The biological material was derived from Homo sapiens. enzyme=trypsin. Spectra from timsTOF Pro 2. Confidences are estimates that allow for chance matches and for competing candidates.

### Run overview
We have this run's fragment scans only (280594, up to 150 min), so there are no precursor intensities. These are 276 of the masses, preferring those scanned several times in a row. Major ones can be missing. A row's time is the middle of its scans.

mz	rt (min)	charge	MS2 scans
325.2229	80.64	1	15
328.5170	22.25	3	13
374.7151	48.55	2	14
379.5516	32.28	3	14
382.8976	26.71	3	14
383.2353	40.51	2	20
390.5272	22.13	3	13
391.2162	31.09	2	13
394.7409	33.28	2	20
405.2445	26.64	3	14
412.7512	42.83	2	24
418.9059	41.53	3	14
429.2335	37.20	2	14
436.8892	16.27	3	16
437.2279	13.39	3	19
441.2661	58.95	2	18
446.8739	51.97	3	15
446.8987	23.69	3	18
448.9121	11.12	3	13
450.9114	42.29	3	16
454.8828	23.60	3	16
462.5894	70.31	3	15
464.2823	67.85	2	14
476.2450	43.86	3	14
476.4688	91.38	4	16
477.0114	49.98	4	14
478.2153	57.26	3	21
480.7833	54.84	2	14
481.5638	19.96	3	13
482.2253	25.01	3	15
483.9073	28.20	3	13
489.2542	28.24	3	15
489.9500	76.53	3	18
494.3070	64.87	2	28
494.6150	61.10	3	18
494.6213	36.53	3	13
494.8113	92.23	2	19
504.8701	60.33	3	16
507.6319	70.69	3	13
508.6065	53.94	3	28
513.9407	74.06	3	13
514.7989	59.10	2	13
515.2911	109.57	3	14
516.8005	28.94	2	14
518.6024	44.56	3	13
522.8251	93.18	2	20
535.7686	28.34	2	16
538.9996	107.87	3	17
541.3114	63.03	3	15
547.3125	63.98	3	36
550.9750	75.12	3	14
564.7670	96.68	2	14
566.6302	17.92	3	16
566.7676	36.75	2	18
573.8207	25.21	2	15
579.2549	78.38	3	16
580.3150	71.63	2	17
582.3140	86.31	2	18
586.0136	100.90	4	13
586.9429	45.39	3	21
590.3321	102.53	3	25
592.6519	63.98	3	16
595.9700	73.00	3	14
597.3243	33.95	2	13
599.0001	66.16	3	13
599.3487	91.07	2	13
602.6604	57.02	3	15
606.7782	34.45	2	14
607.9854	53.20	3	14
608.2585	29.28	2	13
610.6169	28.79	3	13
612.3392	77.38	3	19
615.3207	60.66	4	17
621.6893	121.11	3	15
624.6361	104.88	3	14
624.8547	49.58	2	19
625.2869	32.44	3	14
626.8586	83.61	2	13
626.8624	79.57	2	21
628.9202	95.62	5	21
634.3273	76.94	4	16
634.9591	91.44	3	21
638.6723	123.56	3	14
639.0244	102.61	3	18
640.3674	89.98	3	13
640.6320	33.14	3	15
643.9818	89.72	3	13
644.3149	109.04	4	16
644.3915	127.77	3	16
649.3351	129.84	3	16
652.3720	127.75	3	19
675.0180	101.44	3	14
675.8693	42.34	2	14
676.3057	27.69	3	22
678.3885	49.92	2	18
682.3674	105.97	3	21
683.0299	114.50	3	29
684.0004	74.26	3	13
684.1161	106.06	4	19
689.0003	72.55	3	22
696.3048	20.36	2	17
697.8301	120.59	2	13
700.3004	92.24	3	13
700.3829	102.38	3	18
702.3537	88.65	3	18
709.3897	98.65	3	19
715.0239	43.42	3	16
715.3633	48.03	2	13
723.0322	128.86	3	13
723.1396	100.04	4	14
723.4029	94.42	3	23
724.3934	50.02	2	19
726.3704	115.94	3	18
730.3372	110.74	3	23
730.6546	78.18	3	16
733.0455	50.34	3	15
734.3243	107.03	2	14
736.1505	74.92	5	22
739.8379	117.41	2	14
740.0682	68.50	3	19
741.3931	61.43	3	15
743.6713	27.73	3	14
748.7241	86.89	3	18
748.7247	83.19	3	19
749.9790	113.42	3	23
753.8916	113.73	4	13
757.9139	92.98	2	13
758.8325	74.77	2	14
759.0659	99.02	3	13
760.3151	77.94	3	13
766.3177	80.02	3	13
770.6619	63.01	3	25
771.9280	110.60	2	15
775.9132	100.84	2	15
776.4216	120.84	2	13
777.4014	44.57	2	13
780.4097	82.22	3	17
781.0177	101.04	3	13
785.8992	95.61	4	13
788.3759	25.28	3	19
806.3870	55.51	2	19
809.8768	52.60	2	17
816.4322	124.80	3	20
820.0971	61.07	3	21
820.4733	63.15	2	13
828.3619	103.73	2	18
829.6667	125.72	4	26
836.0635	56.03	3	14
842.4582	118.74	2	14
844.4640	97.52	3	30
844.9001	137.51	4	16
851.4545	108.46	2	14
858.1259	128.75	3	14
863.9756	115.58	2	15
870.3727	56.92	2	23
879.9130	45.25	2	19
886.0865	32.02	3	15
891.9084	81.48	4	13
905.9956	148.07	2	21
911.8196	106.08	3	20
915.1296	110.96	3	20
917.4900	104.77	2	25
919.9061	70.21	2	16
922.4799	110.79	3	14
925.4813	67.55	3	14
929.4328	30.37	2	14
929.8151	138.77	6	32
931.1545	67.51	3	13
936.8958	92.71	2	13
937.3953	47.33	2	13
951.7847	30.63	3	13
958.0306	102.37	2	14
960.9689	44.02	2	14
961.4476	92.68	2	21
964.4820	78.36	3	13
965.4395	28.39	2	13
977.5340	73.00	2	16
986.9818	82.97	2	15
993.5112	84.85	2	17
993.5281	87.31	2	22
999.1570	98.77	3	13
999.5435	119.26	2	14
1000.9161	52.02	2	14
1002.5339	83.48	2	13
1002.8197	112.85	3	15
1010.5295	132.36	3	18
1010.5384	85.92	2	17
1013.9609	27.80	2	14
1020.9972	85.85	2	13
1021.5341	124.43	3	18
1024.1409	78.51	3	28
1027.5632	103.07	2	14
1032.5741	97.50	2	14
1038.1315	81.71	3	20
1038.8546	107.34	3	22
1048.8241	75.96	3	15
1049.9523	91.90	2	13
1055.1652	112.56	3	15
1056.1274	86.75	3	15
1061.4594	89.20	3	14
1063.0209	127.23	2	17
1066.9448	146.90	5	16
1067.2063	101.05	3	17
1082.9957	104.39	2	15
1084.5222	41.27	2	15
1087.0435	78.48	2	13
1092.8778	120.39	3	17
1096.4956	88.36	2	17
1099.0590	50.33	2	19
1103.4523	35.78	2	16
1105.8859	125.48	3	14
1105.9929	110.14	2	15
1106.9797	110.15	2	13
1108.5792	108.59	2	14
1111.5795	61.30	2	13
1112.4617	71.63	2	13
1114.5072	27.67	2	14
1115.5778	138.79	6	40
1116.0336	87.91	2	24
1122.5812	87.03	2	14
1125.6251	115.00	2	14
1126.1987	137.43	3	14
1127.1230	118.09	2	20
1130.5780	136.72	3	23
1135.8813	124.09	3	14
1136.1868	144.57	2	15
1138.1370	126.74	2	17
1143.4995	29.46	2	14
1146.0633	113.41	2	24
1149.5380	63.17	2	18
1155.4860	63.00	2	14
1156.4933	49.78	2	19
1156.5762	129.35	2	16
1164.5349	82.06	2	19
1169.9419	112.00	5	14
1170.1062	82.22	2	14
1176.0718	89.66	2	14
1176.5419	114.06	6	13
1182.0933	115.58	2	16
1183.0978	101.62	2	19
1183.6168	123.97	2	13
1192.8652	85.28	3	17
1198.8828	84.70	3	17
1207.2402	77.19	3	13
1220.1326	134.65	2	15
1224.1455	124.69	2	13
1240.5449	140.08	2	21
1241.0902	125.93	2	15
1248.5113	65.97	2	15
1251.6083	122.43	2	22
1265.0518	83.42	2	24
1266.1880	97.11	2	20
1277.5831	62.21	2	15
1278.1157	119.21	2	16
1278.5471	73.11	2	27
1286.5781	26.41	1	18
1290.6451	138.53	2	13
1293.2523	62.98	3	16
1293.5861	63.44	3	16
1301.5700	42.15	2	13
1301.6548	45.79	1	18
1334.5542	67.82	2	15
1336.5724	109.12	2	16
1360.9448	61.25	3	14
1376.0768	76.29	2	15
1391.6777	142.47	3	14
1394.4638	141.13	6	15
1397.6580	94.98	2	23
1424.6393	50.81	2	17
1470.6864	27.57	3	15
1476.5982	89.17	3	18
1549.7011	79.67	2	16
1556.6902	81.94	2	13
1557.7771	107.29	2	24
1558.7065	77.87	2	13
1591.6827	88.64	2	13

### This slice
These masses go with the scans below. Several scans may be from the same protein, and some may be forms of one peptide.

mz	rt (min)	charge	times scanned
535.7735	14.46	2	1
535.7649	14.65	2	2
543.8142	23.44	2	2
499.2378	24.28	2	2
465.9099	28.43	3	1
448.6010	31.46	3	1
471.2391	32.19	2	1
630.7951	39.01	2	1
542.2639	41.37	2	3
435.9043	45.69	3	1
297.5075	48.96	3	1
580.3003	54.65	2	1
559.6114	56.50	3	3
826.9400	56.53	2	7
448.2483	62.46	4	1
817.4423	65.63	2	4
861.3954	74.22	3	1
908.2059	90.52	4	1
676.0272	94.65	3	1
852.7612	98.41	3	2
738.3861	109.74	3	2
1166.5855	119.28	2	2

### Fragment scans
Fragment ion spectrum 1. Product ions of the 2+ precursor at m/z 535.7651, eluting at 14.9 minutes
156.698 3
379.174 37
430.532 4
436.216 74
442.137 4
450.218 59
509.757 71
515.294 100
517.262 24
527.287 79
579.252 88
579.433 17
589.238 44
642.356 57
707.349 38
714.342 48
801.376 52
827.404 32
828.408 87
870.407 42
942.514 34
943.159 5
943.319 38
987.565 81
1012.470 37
Sequence: LSYKEAM(+15.99)GR (prob. 99%)
From: Envoplakin (EVPL, Q92817)
Fragment matches: 379.174 y3+; 450.218 y4+; 579.252 y5+; 707.349 y6+; 870.407 y7+

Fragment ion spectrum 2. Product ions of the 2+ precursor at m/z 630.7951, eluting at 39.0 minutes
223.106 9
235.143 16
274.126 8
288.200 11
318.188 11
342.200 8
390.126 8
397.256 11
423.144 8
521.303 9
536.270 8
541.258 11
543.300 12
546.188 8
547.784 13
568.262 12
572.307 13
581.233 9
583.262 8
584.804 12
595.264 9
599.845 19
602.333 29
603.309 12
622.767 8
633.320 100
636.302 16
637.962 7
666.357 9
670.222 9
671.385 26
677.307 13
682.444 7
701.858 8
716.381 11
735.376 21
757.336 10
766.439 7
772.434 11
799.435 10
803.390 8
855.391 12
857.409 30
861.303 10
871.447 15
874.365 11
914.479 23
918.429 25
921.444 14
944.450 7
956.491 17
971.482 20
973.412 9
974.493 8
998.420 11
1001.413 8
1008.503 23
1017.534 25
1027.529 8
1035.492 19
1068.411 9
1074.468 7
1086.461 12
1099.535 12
Sequence: PQGDM(+15.99)IAEDIR (prob. 45%)
From: Periplakin (PPL, O60437), if the peptide is right
Fragment matches: 288.200 y2+; 603.309 y5+; 716.381 y6+; 973.412 b9+; 1035.492 y9+; 1086.461 b10+; 1099.535 y10-CH4SO+

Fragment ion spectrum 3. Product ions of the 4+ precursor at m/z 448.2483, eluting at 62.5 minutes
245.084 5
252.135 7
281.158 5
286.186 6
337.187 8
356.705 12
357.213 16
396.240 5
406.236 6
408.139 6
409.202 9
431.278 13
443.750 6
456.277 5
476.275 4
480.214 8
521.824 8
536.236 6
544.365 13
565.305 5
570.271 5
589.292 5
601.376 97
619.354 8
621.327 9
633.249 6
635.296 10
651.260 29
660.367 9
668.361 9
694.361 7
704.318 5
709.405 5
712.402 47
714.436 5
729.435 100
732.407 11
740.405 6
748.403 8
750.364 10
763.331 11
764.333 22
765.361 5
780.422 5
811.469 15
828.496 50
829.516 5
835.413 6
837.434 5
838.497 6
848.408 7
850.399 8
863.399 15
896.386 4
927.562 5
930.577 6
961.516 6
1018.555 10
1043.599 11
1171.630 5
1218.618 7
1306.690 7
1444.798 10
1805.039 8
Sequence: VLDKYEDVVQGLQKR (prob. 99%)
From: Periplakin (PPL, O60437)
Fragment matches: 286.186 y2-NH3+; 356.705 y6-NH3++; 357.213 int(LDK); 406.236 y7-NH3++; 408.139 int(YED); 431.278 y3+; 443.750 parent-H2O++++; 456.277 b4+; 544.365 y4+; 601.376 y5+; 619.354 b5+; 712.402 y6-NH3+; 729.435 y6+; 780.422 y13-H2O++; 811.469 y7-NH3+; 828.496 y7+; 835.413 a7+; 837.434 y14-NH3++; 863.399 b7+; 927.562 y8+; 1171.630 y10+; 1444.798 y12-H2O+

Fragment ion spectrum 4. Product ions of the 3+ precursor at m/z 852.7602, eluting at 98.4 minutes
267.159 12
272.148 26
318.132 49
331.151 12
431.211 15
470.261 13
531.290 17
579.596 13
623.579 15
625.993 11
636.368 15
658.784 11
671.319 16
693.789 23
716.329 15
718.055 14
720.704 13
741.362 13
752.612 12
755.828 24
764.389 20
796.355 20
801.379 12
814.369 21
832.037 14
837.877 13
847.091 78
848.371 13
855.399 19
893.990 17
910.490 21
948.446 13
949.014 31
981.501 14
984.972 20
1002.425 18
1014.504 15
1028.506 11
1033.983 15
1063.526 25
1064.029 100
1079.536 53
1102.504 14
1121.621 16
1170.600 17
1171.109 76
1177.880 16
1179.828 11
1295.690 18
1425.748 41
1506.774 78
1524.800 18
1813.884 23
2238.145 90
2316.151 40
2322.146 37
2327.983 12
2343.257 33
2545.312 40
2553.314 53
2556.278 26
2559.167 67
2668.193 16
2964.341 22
Sequence: SETITEEELVGLM(+15.99)NKFVEDTKK (prob. 60%)
From: Carbonyl reductase [NADPH] 1 (CBR1, P16152), if the peptide is right
Fragment matches: 318.132 b3+; 431.211 b4+; 847.091 parent-NH3+++; 1063.526 y18++; 1170.600 y20++; 1425.748 y12+; 1506.774 y13-H2O+; 1524.800 y13+; 2322.146 y20-H2O+; 2556.278 parent+

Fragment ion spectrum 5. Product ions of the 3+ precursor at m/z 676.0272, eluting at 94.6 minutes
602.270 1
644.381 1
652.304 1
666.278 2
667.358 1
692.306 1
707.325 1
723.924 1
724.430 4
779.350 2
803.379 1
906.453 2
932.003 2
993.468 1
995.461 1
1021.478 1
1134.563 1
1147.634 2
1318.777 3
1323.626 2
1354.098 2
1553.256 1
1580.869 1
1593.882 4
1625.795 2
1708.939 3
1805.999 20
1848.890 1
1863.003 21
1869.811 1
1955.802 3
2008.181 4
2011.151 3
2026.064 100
Sequence: YGPDFKDRYQIELLLR (prob. 90%)
From: Periplakin (PPL, O60437)
Fragment matches: 723.924 y11++; 932.003 y15++; 1593.882 y12+; 1625.795 b13+; 1708.939 y13+; 1805.999 y14+; 1863.003 y15+; 2026.064 parent+

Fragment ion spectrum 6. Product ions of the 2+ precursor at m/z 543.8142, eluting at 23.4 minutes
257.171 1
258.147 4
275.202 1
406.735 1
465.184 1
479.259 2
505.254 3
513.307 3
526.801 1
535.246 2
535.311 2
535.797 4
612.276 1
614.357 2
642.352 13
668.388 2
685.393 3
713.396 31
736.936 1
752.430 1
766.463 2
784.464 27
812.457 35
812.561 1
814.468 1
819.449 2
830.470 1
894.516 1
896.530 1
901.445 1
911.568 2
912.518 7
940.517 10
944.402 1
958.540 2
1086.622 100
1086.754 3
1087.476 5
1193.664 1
Sequence: RLSVGEAVQK (prob. 98%)
From: Envoplakin (EVPL, Q92817)
Fragment matches: 258.147 y2-NH3+; 406.735 b8++; 513.307 b5+; 535.311 parent-NH3++; 614.357 a6+; 642.352 b6+; 685.393 a7+; 713.396 b7+; 784.464 a8+; 812.457 b8+; 912.518 y9-H2O+; 940.517 b9+; 1086.622 parent+

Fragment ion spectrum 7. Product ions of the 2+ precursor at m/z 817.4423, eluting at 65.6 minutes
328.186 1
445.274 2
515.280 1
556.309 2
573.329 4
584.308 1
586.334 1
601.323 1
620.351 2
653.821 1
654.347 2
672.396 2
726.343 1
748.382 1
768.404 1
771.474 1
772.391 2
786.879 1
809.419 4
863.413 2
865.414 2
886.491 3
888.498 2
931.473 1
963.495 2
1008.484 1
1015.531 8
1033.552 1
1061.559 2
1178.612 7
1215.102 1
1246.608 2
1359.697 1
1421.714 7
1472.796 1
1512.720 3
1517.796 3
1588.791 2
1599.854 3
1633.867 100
Compared with scan 3, the neutral mass is about 156.09 Da lighter. The peaks in common include that scan's b7+. Shifted by that mass: scan 3's y5+ to 445.274 (y4+ here), y6+ to 573.329 (y5+ here), y7+ to 672.396 (y6+ here), y8+ to 771.474 (y7+ here), y10+ to 1015.531 (y9+ here).
Sequence: VLDKYEDVVQGLQK (prob. 99%)
From: Periplakin (PPL, O60437)
Fragment matches: 328.186 b3+; 445.274 y4+; 556.309 y5-NH3+; 573.329 y5+; 601.323 b5-H2O+; 672.396 y6+; 748.382 b6+; 771.474 y7+; 863.413 b7+; 886.491 y8+; 1015.531 y9+; 1033.552 a9+; 1061.559 b9+; 1178.612 y10+; 1246.608 b11+; 1359.697 b12+; 1421.714 y12+; 1517.796 y13-NH3+; 1633.867 parent+

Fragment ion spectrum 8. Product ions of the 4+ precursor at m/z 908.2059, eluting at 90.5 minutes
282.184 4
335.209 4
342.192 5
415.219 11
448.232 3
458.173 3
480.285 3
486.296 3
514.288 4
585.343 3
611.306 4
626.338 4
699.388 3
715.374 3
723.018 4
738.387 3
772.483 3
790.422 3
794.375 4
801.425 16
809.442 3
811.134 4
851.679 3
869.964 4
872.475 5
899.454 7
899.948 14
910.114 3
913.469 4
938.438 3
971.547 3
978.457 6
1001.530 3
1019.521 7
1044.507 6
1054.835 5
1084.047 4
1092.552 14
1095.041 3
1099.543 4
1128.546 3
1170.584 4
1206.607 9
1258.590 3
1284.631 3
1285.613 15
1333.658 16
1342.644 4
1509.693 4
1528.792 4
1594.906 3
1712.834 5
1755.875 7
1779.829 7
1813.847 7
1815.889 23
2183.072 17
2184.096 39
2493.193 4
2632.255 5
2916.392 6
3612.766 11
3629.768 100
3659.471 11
Sequence: LDKLNNQSFGTDLPLVDHQVEEHNIFHNEVK (prob. 60%)
From: Periplakin (PPL, O60437), if the peptide is right
Fragment matches: 448.232 b8-H2O++; 626.338 y5+; 869.964 b16-NH3++; 913.469 b8+; 978.457 y16-H2O++; 1084.047 y18-NH3++; 1092.552 y18++; 1099.543 b10-H2O+; 1206.607 y20++; 1285.613 y22++; 1333.658 b12+; 2184.096 y18+; 2493.193 b22+

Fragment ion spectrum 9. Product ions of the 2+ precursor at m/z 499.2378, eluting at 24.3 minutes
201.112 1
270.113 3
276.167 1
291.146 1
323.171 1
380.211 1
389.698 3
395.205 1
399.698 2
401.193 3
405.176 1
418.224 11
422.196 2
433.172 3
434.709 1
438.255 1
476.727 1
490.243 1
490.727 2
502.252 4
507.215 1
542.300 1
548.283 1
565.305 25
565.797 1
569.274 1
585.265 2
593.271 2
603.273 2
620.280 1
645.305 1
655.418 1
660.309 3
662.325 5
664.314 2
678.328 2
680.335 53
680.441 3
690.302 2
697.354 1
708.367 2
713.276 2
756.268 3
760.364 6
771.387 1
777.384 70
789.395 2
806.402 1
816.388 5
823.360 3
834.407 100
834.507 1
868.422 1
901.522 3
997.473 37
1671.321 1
Compared with scan 5, the neutral mass is about 1028.60 Da lighter. Moved by the same mass: scan 5's y13+ to 680.335 (y5+ here), y14+ to 777.384 (y6+ here), y15+ to 834.407 (y7+ here).
Sequence: YGPDFKDR (prob. 99%)
From: Periplakin (PPL, O60437)
Fragment matches: 405.176 a4+; 433.172 b4+; 490.727 parent-NH3++; 548.283 y4-NH3+; 565.305 y4+; 603.273 int(PDFKD); 662.325 y5-H2O+; 680.335 y5+; 760.364 y6-NH3+; 777.384 y6+; 816.388 y7-H2O+; 823.360 b7+; 834.407 y7+; 997.473 parent+

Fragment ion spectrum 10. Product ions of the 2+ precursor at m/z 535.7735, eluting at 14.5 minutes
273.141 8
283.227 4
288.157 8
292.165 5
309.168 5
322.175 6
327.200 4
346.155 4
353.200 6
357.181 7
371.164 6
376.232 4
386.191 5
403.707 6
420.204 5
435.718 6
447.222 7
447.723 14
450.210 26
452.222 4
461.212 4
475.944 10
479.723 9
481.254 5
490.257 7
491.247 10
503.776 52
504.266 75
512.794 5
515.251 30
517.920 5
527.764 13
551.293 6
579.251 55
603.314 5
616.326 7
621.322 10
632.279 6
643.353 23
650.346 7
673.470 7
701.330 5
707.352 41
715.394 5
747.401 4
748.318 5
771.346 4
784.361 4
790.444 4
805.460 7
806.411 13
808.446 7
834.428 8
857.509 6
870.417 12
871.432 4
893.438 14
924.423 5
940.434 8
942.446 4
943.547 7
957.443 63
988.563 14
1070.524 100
Same precursor as scan 1 and at about the same time. Recurring here: that scan's y4+, y5+, y6+ and y7+.
Sequence: LSYKEAM(+15.99)GR (prob. 90%)
From: Envoplakin (EVPL, Q92817)
Fragment matches: 420.204 b7++; 435.718 y7++; 450.210 y4+; 579.251 y5+; 603.314 b5-H2O+; 621.322 b5+; 643.353 y6-CH4SO+; 707.352 y6+; 806.411 y7-CH4SO+; 870.417 y7+; 940.434 y8-NH3+; 957.443 y8+; 1070.524 parent+

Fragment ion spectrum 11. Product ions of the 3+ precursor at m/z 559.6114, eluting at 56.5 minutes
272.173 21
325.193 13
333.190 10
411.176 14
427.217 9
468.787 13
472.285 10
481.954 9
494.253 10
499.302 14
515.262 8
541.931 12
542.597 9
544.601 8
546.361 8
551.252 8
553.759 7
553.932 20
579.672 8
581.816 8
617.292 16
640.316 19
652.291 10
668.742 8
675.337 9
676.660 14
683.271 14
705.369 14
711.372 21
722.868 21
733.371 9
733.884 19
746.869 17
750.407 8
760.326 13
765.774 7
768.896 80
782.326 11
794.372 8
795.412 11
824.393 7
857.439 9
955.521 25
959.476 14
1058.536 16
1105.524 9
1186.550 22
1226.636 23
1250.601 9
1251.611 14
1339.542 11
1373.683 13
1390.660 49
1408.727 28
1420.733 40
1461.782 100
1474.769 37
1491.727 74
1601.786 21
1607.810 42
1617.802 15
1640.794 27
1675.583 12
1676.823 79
Sequence: no peptide assigned

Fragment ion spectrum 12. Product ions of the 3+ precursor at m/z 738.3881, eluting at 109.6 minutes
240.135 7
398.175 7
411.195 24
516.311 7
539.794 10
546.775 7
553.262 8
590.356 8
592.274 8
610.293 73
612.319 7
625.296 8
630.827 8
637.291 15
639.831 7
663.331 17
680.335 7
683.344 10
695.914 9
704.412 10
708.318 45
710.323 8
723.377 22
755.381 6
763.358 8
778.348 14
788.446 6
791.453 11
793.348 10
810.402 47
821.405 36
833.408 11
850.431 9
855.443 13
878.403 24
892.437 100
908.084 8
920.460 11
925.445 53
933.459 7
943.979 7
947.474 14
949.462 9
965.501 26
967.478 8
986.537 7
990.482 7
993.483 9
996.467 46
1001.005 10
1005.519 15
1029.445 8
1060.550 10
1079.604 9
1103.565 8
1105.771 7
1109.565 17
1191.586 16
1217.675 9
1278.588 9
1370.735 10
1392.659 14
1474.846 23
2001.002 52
Sequence: VIPPTDPEALALADSLGSQYR (prob. 90%)
From: Periplakin (PPL, O60437)
Fragment matches: 546.775 y10-NH3++; 553.262 y4+; 592.274 y5-H2O+; 610.293 y5+; 723.377 y6+; 810.402 y7+; 920.460 b9+; 925.445 y8+; 943.979 y18-NH3++; 996.467 y9+; 1001.005 y19++; 1109.565 y10+; 1217.675 b12+; 2001.002 y19+

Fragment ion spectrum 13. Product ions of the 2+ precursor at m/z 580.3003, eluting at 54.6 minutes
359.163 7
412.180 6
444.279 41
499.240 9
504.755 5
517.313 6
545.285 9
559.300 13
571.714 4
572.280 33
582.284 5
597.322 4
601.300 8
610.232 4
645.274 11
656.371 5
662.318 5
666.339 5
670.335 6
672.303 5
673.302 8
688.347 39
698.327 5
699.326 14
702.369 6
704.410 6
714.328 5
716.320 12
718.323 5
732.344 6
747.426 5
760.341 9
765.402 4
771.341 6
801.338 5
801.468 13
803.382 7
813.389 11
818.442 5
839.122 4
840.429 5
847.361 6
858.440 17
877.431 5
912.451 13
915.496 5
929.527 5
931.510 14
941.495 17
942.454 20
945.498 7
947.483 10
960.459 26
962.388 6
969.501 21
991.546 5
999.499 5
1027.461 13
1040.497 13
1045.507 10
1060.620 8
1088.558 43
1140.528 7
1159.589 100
Sequence: AFT(-18.01)GIEDPVTK (prob. 90%)
From: Envoplakin (EVPL, Q92817)
Fragment matches: 444.279 y4+; 559.300 y5+; 601.300 b6+; 670.335 y6-H2O+; 688.347 y6+; 698.327 b7-H2O+; 716.320 b7+; 813.389 b8+; 858.440 y8+; 912.451 b9+; 941.495 y9+; 1088.558 y10+; 1159.589 parent+

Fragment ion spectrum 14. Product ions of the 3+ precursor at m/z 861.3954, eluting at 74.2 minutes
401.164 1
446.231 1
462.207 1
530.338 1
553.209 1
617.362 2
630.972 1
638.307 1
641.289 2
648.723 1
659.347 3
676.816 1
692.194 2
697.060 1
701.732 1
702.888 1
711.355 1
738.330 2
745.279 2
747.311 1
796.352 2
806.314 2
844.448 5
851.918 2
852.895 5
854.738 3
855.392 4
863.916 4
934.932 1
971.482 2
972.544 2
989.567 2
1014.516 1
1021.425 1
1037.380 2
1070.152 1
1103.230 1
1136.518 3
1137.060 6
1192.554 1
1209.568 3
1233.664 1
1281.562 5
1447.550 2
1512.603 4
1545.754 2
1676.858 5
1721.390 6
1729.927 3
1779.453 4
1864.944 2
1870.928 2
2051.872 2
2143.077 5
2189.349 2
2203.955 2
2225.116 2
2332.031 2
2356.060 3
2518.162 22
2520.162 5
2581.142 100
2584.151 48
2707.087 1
Sequence: YM(+15.99)EDYHQFHEDVKDAQELLR (prob. 90%)
From: Periplakin (PPL, O60437)
Fragment matches: 530.338 y4+; 844.448 y7+; 855.392 parent-H2O+++; 972.544 y8+; 1014.516 y16++; 1136.518 y18++; 1447.550 b11-CH4SO+; 1864.944 y15+

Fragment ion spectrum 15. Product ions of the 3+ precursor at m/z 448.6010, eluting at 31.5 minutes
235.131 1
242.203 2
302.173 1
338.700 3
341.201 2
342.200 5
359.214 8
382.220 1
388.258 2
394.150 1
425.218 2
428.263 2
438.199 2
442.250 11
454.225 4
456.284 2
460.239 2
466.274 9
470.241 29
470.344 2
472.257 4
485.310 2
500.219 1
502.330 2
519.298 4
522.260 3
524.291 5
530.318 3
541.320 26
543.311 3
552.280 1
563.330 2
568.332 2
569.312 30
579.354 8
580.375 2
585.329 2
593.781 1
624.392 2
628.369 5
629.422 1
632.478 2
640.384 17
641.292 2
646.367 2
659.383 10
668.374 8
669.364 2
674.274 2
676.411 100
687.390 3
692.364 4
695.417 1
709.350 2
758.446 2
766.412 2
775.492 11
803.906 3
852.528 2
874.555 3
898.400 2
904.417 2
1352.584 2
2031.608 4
Sequence: RGQQVVPLKYR (prob. 99%)
From: Periplakin (PPL, O60437)
Fragment matches: 442.250 a4+; 466.274 y3+; 470.241 b4+; 541.320 a5+; 552.280 b5-NH3+; 569.312 b5+; 579.354 y4+; 585.329 b10++; 640.384 a6+; 659.383 y5-NH3+; 668.374 b6+; 676.411 y5+; 758.446 y6-NH3+; 775.492 y6+; 874.555 y7+

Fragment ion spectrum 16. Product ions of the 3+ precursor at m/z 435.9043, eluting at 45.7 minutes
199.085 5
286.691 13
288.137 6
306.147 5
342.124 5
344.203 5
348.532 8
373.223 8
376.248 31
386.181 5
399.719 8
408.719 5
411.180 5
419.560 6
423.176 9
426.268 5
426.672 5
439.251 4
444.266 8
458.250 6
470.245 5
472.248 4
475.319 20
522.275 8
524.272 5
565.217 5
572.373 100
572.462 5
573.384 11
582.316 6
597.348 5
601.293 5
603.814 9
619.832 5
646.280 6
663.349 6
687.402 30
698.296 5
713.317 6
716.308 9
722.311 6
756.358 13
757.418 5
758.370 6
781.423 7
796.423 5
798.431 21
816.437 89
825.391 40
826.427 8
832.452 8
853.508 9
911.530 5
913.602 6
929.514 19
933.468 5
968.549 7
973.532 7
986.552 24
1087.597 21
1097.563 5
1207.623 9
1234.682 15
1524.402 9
Sequence: AFTGIEDPVTKK (prob. 99%)
From: Envoplakin (EVPL, Q92817)
Fragment matches: 286.691 y5++; 344.203 y6++; 376.248 y3+; 399.719 y7-H2O++; 408.719 y7++; 426.268 int(PVTK); 472.248 b5-H2O+; 475.319 y4+; 572.373 y5+; 601.293 b6-H2O+; 687.402 y6+; 716.308 b7-H2O+; 798.431 y7-H2O+; 816.437 y7+; 911.530 y8-H2O+; 929.514 y8+; 968.549 y9-H2O+; 986.552 y9+; 1087.597 y10+; 1234.682 y11+

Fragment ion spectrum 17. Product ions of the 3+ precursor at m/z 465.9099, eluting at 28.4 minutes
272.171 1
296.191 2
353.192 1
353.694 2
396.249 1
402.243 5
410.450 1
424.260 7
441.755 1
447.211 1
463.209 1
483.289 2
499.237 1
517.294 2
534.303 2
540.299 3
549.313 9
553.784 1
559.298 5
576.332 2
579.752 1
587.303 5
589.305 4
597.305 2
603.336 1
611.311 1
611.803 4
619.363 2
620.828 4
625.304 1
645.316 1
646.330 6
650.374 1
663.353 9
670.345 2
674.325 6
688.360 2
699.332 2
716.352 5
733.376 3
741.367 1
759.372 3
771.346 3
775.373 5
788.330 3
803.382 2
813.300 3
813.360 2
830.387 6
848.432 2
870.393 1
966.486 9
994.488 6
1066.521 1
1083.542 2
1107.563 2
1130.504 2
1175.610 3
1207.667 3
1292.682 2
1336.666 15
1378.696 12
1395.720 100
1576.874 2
Sequence: RRQYENFINR (prob. 99%)
From: Periplakin (PPL, O60437)
Fragment matches: 402.243 y3+; 549.313 y4+; 587.303 b4-NH3+; 611.311 b9++; 611.803 y9-NH3++; 646.330 y5-NH3+; 663.353 y5+; 716.352 b5-NH3+; 733.376 b5+; 775.373 y6-NH3+; 830.387 b6-NH3+; 966.486 a7+; 994.488 b7+; 1083.542 y8+; 1107.563 b8+; 1395.720 parent+

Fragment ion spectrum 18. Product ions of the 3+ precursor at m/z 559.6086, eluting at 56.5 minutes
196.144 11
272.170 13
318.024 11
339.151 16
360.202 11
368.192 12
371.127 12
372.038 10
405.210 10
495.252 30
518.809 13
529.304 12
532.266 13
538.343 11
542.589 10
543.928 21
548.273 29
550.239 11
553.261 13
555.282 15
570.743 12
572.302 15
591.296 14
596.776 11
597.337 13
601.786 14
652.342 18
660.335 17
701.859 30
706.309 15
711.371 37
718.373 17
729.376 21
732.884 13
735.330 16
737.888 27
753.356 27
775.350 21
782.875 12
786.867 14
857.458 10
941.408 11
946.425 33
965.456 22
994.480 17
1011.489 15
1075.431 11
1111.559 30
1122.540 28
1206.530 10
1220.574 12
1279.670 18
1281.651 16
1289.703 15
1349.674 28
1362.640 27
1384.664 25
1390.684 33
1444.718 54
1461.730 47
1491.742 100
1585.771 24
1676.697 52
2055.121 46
Sequence: unidentified

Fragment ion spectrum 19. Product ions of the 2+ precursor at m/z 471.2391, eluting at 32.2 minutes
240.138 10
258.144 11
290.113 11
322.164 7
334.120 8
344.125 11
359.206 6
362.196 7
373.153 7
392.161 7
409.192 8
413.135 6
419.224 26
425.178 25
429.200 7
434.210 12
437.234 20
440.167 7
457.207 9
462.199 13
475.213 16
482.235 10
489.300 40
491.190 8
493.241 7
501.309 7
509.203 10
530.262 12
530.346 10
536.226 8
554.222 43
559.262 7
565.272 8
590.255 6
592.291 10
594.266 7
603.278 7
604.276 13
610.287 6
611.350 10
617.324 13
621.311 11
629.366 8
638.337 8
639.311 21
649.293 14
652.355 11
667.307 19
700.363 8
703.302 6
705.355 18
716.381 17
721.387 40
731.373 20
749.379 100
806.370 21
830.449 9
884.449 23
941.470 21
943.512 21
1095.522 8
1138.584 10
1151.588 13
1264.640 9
Sequence: GYS(-18.01)YTLQK (prob. 90%)
From: Periplakin (PPL, O60437)
Fragment matches: 258.144 y2-NH3+; 290.113 b3+; 434.210 y7-NH3++; 489.300 y4+; 554.222 b5+; 639.311 a6+; 649.293 b6-H2O+; 667.307 b6+; 721.387 y6+; 884.449 y7+; 941.470 parent+

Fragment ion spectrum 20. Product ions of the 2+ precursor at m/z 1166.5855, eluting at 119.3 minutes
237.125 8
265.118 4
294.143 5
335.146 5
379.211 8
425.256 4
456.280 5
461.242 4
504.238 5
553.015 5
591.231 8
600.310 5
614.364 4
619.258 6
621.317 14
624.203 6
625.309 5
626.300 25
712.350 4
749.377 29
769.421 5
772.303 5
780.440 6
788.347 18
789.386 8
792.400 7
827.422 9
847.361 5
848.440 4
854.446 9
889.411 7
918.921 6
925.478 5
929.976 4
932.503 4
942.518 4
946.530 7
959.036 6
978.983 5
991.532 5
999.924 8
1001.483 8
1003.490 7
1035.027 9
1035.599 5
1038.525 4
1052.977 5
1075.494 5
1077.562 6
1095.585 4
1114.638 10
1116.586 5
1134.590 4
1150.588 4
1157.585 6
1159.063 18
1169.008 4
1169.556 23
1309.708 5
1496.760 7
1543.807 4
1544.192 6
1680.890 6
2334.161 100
Sequence: TYLVSGQPLEEIITYYPAM(+15.99)K (prob. 90%)
From: Prostaglandin E synthase 2 (PTGES2, Q9H7Z7)
Fragment matches: 237.125 a2+; 265.118 b2+; 294.143 y2+; 621.317 b6+; 625.309 y5+; 749.377 b7+; 788.347 y6+; 792.400 y13++; 889.411 y7+; 1134.590 parent-CH4SO++; 1157.585 parent-H2O++

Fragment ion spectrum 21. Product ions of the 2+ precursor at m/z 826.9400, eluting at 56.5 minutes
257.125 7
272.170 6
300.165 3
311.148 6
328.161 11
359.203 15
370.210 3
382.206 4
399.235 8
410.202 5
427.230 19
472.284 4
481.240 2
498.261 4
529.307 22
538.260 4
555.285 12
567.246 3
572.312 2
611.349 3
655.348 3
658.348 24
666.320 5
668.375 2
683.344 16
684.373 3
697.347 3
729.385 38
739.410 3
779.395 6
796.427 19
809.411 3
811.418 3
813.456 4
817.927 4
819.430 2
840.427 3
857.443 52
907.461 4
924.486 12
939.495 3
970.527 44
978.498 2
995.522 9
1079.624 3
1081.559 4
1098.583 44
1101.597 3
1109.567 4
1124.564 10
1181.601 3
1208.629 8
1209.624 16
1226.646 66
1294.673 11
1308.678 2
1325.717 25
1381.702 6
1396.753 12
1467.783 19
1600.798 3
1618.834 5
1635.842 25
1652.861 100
Sequence: GQAAVQQLQAEGLSPR (prob. 99%)
From: Carbonyl reductase [NADPH] 1 (CBR1, P16152) (or a close relative)
Fragment matches: 257.125 b3+; 272.170 y2+; 300.165 a4+; 328.161 b4+; 359.203 y3+; 370.210 int(QQL); 399.235 a5+; 410.202 b5-NH3+; 427.230 b5+; 472.284 y4+; 498.261 int(QQLQ); 529.307 y5+; 538.260 b6-NH3+; 555.285 b6+; 655.348 a7+; 658.348 y6+; 666.320 b7-NH3+; 683.344 b7+; 729.385 y7+; 779.395 b8-NH3+; 796.427 b8+; 817.927 parent-H2O++; 840.427 y8-NH3+; 857.443 y8+; 907.461 b9-NH3+; 924.486 b9+; 970.527 y9+; 978.498 b10-NH3+; 995.522 b10+; 1081.559 y10-NH3+; 1098.583 y10+; 1124.564 b11+; 1208.629 y11-H2O+; 1209.624 y11-NH3+; 1226.646 y11+; 1294.673 b13+; 1308.678 y12-NH3+; 1325.717 y12+; 1381.702 b14+; 1396.753 y13+; 1467.783 y14+; 1652.861 parent+

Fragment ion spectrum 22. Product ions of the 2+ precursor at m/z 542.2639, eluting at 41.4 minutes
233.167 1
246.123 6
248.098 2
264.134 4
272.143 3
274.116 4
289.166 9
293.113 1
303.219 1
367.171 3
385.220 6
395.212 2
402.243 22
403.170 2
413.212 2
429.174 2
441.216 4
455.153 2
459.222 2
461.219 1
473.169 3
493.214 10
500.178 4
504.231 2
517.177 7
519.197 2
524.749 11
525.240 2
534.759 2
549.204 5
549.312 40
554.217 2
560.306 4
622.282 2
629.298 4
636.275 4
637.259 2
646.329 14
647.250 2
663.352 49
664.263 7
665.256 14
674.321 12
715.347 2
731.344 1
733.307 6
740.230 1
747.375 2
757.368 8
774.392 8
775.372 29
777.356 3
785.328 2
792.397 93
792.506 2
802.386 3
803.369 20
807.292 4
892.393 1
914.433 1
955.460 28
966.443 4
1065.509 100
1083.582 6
Relative to scan 17, this peptide measures about 312.19 Da lighter. Recurring here: scan 17's y3+, y4+ and y5+.
Sequence: QYENFINR (prob. 99%)
From: Periplakin (PPL, O60437)
Fragment matches: 264.134 a2+; 274.116 b2-H2O+; 293.113 int(YE); 385.220 y3-NH3+; 402.243 y3+; 549.312 y4+; 646.329 y5-NH3+; 663.352 y5+; 664.263 b5-H2O+; 665.256 b5-NH3+; 774.392 y6-H2O+; 775.372 y6-NH3+; 777.356 b6-H2O+; 792.397 y6+; 955.460 y7+

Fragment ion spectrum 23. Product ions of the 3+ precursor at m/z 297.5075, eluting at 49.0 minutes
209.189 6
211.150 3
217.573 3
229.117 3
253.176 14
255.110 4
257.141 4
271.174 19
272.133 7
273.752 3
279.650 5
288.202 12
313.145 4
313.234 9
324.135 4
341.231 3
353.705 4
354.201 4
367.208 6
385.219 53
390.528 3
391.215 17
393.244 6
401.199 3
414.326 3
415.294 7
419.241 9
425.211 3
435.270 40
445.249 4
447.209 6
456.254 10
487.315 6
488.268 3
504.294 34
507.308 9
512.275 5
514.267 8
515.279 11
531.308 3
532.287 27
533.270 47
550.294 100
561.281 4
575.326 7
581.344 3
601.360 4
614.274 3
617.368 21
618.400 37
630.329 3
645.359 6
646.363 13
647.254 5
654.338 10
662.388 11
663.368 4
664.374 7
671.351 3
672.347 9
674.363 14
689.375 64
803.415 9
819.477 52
Sequence: ALRDFLR (prob. 90%)
From: Carbonyl reductase [NADPH] 1 (CBR1, P16152) (or a close relative)
Fragment matches: 271.174 y2-NH3+; 272.133 int(RD); 288.202 y2+; 313.234 a3+; 341.231 b3+; 353.705 y5++; 385.219 int(LRD); 435.270 y3+; 456.254 b4+; 532.287 y4-H2O+; 533.270 y4-NH3+; 550.294 y4+; 689.375 y5-NH3+; 819.477 y6+

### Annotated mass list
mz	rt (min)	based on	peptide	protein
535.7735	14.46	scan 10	LSYKEAM(+15.99)GR	EVPL
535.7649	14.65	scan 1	LSYKEAM(+15.99)GR	EVPL
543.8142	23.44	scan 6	RLSVGEAVQK	EVPL
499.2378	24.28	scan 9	YGPDFKDR	PPL
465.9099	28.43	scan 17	RRQYENFINR	PPL
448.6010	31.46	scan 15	RGQQVVPLKYR	PPL
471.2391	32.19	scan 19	GYS(-18.01)YTLQK	PPL
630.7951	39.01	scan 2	PQGDM(+15.99)IAEDIR (only a guess)	PPL, if the peptide is right
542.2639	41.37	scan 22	QYENFINR	PPL
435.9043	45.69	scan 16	AFTGIEDPVTKK	EVPL
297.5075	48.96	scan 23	ALRDFLR	CBR1 (or a close relative)
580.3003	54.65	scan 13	AFT(-18.01)GIEDPVTK	EVPL
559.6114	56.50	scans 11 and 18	unknown	-
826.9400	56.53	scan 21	GQAAVQQLQAEGLSPR	CBR1 (or a close relative)
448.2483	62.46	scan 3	VLDKYEDVVQGLQKR	PPL
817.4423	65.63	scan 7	VLDKYEDVVQGLQK	PPL
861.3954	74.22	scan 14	YM(+15.99)EDYHQFHEDVKDAQELLR	PPL
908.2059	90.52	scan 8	LDKLNNQSFGTDLPLVDHQVEEHNIFHNEVK (uncertain)	PPL, if the peptide is right
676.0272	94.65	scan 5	YGPDFKDRYQIELLLR	PPL
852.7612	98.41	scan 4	SETITEEELVGLM(+15.99)NKFVEDTKK (uncertain)	CBR1, if the peptide is right
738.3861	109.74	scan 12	VIPPTDPEALALADSLGSQYR	PPL
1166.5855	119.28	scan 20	TYLVSGQPLEEIITYYPAM(+15.99)K	PTGES2

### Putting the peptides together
- Scans 1, 6, 10, 13 and 16: 4 peptides of Envoplakin (EVPL, Q92817). These scans cover residues 1902-1923 and 1991-1999 of its 2033 residues.
- Scans 3, 5, 7, 9, 12, 14, 15, 17, 19 and 22: 10 peptides of Periplakin (PPL, O60437). These scans cover residues 252-261, 318-337, 347-362, 370-394, 420-427 and 451-471 of its 1756 residues. Scans 2 and 8 may belong here too.
- Scans 21 and 23: 2 peptides of Carbonyl reductase [NADPH] 1 (CBR1, P16152). These scans cover residues 43-58 and 72-78 of its 277 residues. Each could also come from a close relative. Scan 4 may belong here too.